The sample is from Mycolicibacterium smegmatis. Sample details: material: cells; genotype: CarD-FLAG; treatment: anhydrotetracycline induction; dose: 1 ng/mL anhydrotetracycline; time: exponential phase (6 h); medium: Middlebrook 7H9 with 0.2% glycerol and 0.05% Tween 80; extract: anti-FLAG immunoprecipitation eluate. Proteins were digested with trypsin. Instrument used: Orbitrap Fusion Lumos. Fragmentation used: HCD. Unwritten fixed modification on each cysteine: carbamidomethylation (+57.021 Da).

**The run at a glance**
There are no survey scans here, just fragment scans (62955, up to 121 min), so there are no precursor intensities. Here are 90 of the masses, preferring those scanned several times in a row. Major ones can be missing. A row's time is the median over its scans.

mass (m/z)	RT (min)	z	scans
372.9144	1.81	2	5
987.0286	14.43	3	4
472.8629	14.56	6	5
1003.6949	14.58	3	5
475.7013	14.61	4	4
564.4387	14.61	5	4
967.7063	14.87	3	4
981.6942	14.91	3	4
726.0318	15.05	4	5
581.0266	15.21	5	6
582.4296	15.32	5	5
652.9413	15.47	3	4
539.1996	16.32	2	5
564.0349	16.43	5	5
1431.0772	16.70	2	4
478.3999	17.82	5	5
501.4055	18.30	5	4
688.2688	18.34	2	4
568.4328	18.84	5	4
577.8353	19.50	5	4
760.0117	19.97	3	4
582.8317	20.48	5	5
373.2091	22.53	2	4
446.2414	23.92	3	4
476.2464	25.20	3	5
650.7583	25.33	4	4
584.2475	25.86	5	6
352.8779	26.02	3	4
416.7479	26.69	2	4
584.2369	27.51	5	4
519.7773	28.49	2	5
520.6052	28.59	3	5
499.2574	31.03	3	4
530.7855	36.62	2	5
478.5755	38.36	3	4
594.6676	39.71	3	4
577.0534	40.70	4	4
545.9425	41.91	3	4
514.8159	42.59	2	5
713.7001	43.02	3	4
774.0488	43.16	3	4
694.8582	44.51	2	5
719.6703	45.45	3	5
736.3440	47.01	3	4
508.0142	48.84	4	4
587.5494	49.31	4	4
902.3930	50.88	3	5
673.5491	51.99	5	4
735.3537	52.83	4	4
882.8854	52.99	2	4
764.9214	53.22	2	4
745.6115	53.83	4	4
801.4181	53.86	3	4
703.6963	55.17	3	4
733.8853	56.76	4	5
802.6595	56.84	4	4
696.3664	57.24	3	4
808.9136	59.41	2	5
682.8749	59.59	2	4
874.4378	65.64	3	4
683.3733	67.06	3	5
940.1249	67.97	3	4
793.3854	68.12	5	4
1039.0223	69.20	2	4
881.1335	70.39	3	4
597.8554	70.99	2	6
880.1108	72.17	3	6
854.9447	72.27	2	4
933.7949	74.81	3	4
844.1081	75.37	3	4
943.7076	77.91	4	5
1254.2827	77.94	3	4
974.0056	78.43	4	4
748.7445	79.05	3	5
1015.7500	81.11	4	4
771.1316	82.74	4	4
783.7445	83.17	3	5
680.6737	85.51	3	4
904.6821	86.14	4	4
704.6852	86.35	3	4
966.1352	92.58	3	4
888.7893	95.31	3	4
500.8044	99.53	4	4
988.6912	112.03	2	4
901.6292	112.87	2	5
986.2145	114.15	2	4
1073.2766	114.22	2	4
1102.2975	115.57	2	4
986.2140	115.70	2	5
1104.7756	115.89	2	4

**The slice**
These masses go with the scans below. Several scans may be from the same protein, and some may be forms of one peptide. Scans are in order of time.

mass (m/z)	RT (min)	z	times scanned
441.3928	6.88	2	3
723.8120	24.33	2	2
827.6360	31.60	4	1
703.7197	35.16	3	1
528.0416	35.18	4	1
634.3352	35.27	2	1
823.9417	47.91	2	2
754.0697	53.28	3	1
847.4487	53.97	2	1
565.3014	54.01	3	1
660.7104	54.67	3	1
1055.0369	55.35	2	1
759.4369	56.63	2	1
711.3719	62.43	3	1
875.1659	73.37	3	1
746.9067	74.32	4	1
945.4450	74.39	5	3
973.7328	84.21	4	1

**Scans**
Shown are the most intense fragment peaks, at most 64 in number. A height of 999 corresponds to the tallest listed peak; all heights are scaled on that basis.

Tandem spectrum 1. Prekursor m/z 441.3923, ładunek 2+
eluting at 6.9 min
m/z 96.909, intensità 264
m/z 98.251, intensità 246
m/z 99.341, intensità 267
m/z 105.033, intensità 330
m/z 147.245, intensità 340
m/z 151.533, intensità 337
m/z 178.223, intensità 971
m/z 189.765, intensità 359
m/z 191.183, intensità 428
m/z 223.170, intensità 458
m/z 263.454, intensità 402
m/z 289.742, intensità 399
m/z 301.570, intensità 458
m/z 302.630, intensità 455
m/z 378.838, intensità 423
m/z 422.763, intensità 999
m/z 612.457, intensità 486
Sequence: no reliable match

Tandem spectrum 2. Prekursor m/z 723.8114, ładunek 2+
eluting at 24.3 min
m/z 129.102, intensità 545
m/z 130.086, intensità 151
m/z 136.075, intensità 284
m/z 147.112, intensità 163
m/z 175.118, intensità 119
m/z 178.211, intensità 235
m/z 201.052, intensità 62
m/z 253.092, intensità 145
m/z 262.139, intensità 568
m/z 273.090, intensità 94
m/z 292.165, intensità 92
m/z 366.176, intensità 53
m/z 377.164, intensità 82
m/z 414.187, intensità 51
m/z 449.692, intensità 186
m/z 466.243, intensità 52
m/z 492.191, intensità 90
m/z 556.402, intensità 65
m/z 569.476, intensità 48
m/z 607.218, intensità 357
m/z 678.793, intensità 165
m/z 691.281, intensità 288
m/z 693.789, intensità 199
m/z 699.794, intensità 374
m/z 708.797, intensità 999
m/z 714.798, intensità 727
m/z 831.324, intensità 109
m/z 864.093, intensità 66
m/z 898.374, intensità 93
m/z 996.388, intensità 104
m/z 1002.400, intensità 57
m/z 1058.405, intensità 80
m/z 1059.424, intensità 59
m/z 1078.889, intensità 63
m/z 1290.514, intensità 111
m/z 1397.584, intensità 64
Sequence: unidentified

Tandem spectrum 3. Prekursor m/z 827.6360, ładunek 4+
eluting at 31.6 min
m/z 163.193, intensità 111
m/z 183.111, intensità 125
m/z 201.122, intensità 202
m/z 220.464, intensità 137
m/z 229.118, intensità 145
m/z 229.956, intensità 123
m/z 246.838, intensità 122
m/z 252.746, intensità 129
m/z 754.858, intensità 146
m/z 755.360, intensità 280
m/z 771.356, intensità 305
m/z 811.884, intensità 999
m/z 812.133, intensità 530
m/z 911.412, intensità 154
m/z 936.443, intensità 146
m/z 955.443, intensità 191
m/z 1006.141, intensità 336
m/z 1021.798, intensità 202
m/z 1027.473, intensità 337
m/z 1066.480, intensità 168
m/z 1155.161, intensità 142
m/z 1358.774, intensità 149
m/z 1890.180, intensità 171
Sequence: unidentified

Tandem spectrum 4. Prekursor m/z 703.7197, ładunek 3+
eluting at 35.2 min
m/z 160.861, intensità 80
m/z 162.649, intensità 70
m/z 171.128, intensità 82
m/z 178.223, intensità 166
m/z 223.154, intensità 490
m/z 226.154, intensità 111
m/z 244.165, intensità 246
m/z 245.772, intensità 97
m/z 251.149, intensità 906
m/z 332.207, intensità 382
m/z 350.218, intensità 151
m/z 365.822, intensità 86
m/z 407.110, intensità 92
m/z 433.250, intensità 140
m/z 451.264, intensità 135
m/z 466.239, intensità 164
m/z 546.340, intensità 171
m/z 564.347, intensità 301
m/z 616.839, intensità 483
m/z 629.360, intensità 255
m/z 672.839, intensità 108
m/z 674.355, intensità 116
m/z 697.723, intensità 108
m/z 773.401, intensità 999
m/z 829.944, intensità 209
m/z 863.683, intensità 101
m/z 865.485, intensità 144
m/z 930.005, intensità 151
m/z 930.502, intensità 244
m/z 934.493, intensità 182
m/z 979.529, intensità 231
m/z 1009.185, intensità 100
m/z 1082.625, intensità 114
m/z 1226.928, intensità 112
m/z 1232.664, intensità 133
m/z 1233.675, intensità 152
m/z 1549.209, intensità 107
Sequence: HLVTLPTDGPVNVHTIGNPK [very high]
From: Lipoprotein (MSMEG_3058, A0QWT6)
Peak labels:
y15²⁺ 773.401
b2 251.149
a2 223.154
y12²⁺ 616.839
b3-H2O 332.207
b5 564.347
y6 629.360
y2 244.165
y18²⁺ iso1 930.502
y9 979.529
y16²⁺ 829.944
b9 934.493
b5-H2O 546.340
y12 iso1 1233.675
b3 350.218
y18²⁺ 930.005
y8 865.485
y8²⁺ 433.250
b4 451.264
y12 1232.664
y13²⁺ 674.355
y2-H2O 226.154

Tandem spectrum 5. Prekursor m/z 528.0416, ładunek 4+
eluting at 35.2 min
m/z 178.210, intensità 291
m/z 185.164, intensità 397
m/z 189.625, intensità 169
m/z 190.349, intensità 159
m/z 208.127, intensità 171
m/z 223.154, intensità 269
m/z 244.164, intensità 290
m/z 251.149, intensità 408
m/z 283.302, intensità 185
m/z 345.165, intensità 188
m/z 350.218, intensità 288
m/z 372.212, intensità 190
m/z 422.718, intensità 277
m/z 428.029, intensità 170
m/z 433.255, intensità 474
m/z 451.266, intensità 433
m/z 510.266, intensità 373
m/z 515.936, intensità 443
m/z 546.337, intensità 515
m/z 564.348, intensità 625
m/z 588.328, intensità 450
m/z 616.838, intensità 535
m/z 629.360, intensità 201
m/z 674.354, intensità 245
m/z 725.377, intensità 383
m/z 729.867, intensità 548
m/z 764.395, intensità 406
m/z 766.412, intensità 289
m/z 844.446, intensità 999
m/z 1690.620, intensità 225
Same neutral mass as scan 4, at another charge and at about the same time. The peaks in common include that scan's b2, b3, b4, b5, y2, y6, y12²⁺ and y13²⁺.
Sequence: HLVTLPTDGPVNVHTIGNPK [very high]
From: Lipoprotein (MSMEG_3058, A0QWT6)
Peak labels:
b5 564.348
y12²⁺ 616.838
b5-H2O 546.337
y11²⁺ 588.328
y15³⁺ 515.936
b4 451.266
b2 251.149
y15-H2O²⁺ 764.395
y2 244.164
y7 766.412
b3 350.218
a2 223.154
y13²⁺ 674.354
y6 629.360

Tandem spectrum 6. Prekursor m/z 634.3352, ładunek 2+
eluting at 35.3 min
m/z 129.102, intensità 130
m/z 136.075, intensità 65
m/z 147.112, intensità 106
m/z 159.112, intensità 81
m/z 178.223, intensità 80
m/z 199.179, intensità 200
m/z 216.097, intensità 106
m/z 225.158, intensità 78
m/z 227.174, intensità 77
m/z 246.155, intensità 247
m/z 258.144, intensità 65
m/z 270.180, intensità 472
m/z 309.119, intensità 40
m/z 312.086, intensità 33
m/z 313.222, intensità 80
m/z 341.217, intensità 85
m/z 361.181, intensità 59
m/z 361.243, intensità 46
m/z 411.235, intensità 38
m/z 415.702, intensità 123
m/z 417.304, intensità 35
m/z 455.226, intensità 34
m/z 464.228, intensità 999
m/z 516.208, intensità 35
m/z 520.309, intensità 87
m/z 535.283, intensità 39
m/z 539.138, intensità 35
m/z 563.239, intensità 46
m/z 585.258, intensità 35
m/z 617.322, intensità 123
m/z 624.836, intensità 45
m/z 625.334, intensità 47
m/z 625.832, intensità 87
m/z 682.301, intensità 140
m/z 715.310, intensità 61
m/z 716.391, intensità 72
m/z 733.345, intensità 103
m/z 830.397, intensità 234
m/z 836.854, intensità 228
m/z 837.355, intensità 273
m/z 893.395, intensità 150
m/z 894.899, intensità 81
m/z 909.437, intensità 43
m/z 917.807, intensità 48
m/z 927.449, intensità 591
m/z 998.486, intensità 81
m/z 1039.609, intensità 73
Sequence: GVLAPPGISDDAR [very high]
From: Secreted protein (MSMEG_4210, A0QZZ9)
Peak labels:
y9²⁺ 464.228
y9 927.449
b3 270.180
y2 246.155
y8 830.397
a2 129.102
y8²⁺ 415.702
y7 733.345
b4 341.217
y10 998.486
a4 313.222
internal-GIS 258.144
y3 361.181
parent-H2O²⁺ 625.334
y5 563.239
y9-H2O 909.437
y9-H2O²⁺ 455.226

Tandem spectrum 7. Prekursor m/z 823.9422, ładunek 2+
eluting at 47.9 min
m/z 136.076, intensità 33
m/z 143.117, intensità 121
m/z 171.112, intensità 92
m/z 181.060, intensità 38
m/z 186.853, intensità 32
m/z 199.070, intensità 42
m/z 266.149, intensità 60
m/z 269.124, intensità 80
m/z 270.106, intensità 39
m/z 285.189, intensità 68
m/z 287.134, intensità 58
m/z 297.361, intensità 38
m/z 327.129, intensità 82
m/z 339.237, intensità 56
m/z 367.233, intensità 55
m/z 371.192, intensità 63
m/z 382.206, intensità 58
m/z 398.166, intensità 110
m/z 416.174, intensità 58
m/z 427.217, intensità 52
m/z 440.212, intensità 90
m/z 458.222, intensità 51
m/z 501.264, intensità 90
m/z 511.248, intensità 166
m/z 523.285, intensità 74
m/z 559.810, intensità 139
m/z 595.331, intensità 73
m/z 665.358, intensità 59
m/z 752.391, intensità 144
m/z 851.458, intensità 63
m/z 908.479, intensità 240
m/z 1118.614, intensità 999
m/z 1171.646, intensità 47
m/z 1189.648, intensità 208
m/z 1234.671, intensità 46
Sequence: GIESAAPLGVSAAAASFK [high]
From: Uncharacterized protein MSMEG_4692/MSMEI_4575 (MSMEG_4692, A0R1B5)
Peak labels:
y12 1118.614
y10 908.479
y13 1189.648
b6-H2O 511.248
y8 752.391
y12²⁺ 559.810
a2 143.117
b2 171.112
b5-H2O 440.212
y5 523.285
y13²⁺ 595.331
y9 851.458
y7 665.358
internal-PLGV 367.233
b5 458.222
y13-H2O 1171.646

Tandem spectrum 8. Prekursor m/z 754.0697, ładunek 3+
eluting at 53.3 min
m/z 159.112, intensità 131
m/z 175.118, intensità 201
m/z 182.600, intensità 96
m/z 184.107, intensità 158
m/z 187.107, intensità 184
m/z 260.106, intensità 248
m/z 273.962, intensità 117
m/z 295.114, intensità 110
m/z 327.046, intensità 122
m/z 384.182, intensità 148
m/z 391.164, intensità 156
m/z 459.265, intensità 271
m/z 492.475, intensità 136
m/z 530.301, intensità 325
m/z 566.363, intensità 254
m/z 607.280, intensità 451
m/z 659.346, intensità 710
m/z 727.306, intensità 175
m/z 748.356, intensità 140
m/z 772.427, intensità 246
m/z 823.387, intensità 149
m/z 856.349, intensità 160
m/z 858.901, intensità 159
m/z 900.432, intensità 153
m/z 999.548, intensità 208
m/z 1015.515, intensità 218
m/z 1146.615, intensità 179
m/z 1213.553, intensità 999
Sequence: KIAAGTTGLGEFVDQIEAGQVR [high]
From: Secreted protein (MSMEG_4210, A0QZZ9)
Peak labels:
y6 659.346
y5 530.301
y4 459.265
y7 772.427
y9 1015.515
b11 999.548
y1 175.118
b12 1146.615

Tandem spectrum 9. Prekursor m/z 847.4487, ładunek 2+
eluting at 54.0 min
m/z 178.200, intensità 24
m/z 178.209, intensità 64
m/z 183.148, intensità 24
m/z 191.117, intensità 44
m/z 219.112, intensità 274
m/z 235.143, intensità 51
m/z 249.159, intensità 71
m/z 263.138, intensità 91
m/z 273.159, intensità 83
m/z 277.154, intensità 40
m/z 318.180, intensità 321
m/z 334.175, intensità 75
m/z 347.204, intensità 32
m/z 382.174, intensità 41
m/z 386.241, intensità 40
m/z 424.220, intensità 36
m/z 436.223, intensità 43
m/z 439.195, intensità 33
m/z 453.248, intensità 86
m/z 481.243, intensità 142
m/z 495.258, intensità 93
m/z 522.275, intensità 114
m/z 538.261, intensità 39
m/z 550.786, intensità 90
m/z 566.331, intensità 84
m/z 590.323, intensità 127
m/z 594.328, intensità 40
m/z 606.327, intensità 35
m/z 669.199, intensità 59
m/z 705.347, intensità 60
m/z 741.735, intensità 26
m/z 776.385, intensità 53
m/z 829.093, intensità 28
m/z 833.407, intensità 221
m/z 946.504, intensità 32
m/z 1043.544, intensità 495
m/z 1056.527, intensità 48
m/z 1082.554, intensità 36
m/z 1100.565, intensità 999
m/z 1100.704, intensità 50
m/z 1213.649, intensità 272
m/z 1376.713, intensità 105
Sequence: FAVYIGPLGADTAATAR [very high]
From: Uncharacterized protein MSMEG_4692/MSMEI_4575 (MSMEG_4692, A0R1B5)
Peak labels:
y12 1100.565
y11 1043.544
b3 318.180
b2 219.112
y13 1213.649
y9 833.407
b4 481.243
y6 590.323
y11²⁺ 522.275
y14 1376.713
internal-VY 263.138
y12²⁺ 550.786
a4 453.248
a5 566.331
internal-AVY 334.175
internal-YI-CO 249.159
y7 705.347
y8 776.385
internal-VY-CO 235.143
a2 191.117
internal-YI 277.154
b5 594.328
y12-H2O 1082.554
y3 347.204

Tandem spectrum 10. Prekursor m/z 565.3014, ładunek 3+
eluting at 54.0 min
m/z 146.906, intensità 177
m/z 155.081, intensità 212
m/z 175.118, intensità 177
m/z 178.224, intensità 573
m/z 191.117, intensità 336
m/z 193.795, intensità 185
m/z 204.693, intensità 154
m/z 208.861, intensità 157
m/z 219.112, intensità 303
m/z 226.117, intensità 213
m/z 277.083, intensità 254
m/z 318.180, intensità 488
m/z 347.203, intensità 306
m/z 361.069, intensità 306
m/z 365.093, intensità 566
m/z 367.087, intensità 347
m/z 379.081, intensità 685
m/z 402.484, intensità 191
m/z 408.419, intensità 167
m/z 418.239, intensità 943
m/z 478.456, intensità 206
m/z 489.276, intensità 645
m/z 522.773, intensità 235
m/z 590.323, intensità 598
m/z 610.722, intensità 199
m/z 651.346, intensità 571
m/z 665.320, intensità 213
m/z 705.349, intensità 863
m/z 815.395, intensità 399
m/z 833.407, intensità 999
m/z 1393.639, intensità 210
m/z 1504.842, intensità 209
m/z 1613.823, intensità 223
Same neutral mass as scan 9, at another charge and at about the same time. Shared peaks include scan 9's b2, b3, y3, y6, y7 and y9.
Sequence: FAVYIGPLGADTAATAR [very high]
From: Uncharacterized protein MSMEG_4692/MSMEI_4575 (MSMEG_4692, A0R1B5)
Peak labels:
y9 833.407
y4 418.239
y7 705.349
y5 489.276
y6 590.323
b6 651.346
b3 318.180
y9-H2O 815.395
a2 191.117
y3 347.203
b2 219.112
internal-GP 155.081
y1 175.118

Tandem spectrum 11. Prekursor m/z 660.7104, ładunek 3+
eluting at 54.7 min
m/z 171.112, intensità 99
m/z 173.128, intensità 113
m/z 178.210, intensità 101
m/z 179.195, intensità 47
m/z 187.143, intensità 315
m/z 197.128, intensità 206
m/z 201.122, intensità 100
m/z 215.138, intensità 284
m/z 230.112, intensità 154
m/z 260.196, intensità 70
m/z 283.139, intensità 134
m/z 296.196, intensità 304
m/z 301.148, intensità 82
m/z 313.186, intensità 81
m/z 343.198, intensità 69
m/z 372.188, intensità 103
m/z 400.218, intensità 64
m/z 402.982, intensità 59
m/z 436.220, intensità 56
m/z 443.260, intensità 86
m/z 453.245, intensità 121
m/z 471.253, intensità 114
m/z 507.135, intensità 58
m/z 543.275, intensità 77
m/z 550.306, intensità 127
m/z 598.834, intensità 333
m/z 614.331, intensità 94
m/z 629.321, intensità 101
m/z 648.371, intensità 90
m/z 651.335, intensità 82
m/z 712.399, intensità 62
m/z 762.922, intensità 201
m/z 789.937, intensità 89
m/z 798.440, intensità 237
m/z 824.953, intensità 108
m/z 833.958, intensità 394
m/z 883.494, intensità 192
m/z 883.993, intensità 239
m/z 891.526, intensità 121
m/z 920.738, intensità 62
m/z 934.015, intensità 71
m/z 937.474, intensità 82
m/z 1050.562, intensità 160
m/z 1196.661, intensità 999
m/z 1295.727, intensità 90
Sequence: LTVAATQVPHAEILEFIK [very high]
From: Lipoprotein (MSMEG_3058, A0QWT6)
Peak labels:
y10 1196.661
y15²⁺ 833.958
y10²⁺ 598.834
a2 187.143
b3-H2O 296.196
b2 215.138
y16²⁺ iso1 883.993
y14²⁺ 798.440
b2-H2O 197.128
y13²⁺ 762.922
y16²⁺ 883.494
internal-TQ 230.112
internal-ATQ-H2O 283.139
y9²⁺ 550.306
internal-TV-CO 173.128
y15-H2O²⁺ 824.953
internal-AATQ 372.188
internal-TV 201.122
internal-VA 171.112
y11²⁺ 648.371
y11 1295.727
internal-ATQ 301.148
y17²⁺ 934.015
y2 260.196
internal-TVAA 343.198
internal-ATQV 400.218
y12²⁺ 712.399

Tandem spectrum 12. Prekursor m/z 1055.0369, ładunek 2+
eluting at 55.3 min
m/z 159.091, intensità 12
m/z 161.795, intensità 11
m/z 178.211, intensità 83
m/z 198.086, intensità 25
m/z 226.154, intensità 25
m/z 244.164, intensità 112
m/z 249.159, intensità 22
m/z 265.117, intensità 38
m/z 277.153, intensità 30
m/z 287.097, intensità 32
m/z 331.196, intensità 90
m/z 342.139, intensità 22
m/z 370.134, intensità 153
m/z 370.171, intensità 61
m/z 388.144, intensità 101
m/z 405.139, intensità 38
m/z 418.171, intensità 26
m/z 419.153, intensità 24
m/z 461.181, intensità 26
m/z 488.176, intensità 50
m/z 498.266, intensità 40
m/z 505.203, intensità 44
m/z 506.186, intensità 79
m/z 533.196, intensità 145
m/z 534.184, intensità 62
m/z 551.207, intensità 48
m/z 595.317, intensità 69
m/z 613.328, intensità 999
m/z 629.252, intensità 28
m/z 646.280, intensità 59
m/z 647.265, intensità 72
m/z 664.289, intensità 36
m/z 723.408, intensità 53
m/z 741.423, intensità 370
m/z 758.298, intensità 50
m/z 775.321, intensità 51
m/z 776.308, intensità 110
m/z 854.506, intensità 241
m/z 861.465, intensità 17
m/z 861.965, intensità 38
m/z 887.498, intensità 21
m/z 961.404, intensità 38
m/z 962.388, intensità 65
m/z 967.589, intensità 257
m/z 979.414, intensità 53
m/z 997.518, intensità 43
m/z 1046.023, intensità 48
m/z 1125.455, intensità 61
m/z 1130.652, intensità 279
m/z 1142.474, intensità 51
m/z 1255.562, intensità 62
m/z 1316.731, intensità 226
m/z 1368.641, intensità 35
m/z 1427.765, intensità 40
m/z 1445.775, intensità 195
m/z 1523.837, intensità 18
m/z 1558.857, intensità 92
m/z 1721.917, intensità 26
Sequence: no peptide assigned

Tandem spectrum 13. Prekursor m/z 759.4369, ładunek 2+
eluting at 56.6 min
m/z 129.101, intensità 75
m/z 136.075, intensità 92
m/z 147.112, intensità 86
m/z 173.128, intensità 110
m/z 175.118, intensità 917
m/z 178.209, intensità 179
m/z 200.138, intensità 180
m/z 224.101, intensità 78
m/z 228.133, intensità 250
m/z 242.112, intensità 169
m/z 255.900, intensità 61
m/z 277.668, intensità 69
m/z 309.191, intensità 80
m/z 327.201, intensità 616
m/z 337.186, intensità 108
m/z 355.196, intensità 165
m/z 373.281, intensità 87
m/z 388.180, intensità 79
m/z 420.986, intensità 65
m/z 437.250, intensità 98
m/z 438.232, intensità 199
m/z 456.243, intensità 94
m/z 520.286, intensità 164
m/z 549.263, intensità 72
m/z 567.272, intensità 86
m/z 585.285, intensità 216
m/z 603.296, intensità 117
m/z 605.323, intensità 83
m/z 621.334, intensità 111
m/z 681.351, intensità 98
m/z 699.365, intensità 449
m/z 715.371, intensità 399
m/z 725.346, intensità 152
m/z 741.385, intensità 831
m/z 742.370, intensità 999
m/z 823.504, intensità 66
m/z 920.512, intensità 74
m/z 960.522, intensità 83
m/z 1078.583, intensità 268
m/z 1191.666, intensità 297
Sequence: NLVLGTSVLTPTFR [very high]
From: F420-dependent glucose-6-phosphate dehydrogenase (fgd, A0QQJ4)
Peak labels:
y1 175.118
b3 327.201
y11 1191.666
y10 1078.583
b2 228.133
a2 200.138
y4 520.286
y5 621.334
b3-H2O 309.191
y8 920.512

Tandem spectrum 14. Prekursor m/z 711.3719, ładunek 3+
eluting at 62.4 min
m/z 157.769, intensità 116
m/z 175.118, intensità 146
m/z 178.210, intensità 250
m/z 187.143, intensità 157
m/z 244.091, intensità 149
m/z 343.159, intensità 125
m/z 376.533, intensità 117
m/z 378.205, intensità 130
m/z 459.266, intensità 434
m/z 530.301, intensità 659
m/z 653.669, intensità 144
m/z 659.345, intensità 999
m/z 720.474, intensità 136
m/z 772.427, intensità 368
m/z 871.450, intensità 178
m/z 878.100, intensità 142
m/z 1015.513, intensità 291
Compared with scan 8, this peptide measures about 128.09 Da lighter. Recurring here: that scan's y1, y4, y5, y6, y7 and y9. Shifted by that mass: that scan's b11 to 871.450 (b10 here).
Sequence: IAAGTTGLGEFVDQIEAGQVR [high]
From: Secreted protein (MSMEG_4210, A0QZZ9)
Peak labels:
y6 659.345
y5 530.301
y4 459.266
y7 772.427
y9 1015.513
b10 871.450
internal-DQ 244.091
y1 175.118
y7-NH3²⁺ 378.205
internal-VDQ 343.159

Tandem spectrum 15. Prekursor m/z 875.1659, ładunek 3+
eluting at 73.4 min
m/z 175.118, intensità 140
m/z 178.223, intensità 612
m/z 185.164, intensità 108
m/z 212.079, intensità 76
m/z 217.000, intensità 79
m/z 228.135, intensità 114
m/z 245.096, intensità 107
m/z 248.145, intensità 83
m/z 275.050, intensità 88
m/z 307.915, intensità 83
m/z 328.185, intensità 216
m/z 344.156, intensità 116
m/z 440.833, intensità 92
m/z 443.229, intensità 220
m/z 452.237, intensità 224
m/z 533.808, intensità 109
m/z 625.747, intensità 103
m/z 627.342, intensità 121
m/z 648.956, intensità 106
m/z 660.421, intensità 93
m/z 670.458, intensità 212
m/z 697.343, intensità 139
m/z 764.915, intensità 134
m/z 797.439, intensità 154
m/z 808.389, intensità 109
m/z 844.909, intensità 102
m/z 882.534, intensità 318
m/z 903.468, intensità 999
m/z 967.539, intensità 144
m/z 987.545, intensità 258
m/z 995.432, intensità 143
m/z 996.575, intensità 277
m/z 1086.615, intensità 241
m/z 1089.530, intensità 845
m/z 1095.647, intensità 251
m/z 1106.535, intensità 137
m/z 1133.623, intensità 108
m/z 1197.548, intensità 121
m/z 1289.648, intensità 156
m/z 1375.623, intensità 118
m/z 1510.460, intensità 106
Sequence: KAFLDDLAIVTGGQVVNPDVGLLLR [high]
From: Chaperonin GroEL 1 (groEL1, A0QSS4)
Peak labels:
y8 882.534
y9 996.575
b9 987.545
y10 1095.647
b10 1086.615
y6 670.458
y1 175.118
b15²⁺ 764.915
internal-TGGQ 344.156
Likely also present: LVDIGEAVGIVAAQSIGEPGTQLTMR (3+, m/z 875.80): b3 328.185, b8 797.439, y8 903.468, b10 967.539, y10 1089.530, y12 1289.648

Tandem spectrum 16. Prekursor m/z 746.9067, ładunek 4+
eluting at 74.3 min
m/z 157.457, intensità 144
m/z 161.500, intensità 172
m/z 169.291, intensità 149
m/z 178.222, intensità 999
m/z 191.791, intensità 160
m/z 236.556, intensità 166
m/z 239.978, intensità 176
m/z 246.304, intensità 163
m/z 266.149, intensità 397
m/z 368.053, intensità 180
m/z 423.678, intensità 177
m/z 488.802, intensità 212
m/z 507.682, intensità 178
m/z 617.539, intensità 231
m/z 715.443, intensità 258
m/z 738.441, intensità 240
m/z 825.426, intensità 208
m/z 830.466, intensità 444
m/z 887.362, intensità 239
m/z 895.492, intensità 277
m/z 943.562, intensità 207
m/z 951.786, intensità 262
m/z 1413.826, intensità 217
Sequence: GIESAAPLGVSAAAASFKEGNLIDGLISAVR [low]
From: Uncharacterized protein MSMEG_4692/MSMEI_4575 (MSMEG_4692, A0R1B5), if the peptide is right
Peak labels:
y8 830.466
b10 895.492
y7 715.443
y9 943.562

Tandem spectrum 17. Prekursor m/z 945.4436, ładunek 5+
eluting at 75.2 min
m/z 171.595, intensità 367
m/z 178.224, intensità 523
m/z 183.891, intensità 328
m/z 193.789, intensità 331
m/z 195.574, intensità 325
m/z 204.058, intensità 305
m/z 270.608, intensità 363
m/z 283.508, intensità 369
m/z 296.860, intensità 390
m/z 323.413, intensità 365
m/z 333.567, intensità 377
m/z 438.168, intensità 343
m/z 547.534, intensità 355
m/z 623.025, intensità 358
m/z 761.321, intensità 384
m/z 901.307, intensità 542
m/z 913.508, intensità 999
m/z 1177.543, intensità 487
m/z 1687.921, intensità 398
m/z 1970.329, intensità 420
Sequence: not identified

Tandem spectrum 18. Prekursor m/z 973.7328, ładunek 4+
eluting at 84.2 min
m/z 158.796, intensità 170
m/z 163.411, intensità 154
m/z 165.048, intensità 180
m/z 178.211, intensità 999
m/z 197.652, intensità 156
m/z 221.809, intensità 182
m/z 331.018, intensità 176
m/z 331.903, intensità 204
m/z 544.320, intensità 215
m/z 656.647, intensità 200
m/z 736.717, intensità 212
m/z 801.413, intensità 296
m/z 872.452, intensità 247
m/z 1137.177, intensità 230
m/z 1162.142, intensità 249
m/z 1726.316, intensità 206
Sequence: ECVLGSALSPYTPAFDIQQACGTGLQAAIAAADGIAAGR [low]
From: 3-ketoacyl-CoA thiolase (MSMEG_0373, A0QPE8), if the peptide is right
Peak labels:
y9 801.413
y10 872.452
y6 544.320

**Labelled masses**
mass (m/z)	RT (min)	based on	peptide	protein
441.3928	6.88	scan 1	unlabelled	-
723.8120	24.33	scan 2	unlabelled	-
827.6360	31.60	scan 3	unlabelled	-
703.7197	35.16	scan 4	HLVTLPTDGPVNVHTIGNPK	Lipoprotein (A0QWT6)
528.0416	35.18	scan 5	HLVTLPTDGPVNVHTIGNPK	Lipoprotein (A0QWT6)
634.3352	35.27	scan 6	GVLAPPGISDDAR	Secreted protein (A0QZZ9)
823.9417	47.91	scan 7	GIESAAPLGVSAAAASFK	MSMEG_4692
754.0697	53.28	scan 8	KIAAGTTGLGEFVDQIEAGQVR	Secreted protein (A0QZZ9)
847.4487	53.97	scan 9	FAVYIGPLGADTAATAR	MSMEG_4692
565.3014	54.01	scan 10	FAVYIGPLGADTAATAR	MSMEG_4692
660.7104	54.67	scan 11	LTVAATQVPHAEILEFIK	Lipoprotein (A0QWT6)
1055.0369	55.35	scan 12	unlabelled	-
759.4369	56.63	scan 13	NLVLGTSVLTPTFR	fgd
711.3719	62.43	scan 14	IAAGTTGLGEFVDQIEAGQVR	Secreted protein (A0QZZ9)
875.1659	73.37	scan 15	KAFLDDLAIVTGGQVVNPDVGLLLR	groEL1
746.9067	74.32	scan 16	GIESAAPLGVSAAAASFKEGNLIDGLISAVR (uncertain)	MSMEG_4692, if the peptide is right
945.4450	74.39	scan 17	unlabelled	-
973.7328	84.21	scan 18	ECVLGSALSPYTPAFDIQQACGTGLQAAIAAADGIAAGR (uncertain)	3-ketoacyl-CoA thiolase (A0QPE8), if the peptide is right

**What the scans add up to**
- Scans 4, 5 and 11: 2 peptides of Lipoprotein (MSMEG_3058, A0QWT6). These scans cover residues 45-62 and 165-184 of its 279 residues.
- Scans 6, 8 and 14: 3 peptides of Secreted protein (MSMEG_4210, A0QZZ9). These scans cover residues 206-227 and 259-271 of its 327 residues.
- Scans 7, 9 and 10: 2 peptides of Uncharacterized protein MSMEG_4692/MSMEI_4575 (MSMEG_4692, A0R1B5). These scans cover residues 66-82 and 118-135 of its 157 residues. Scan 16 may belong here too.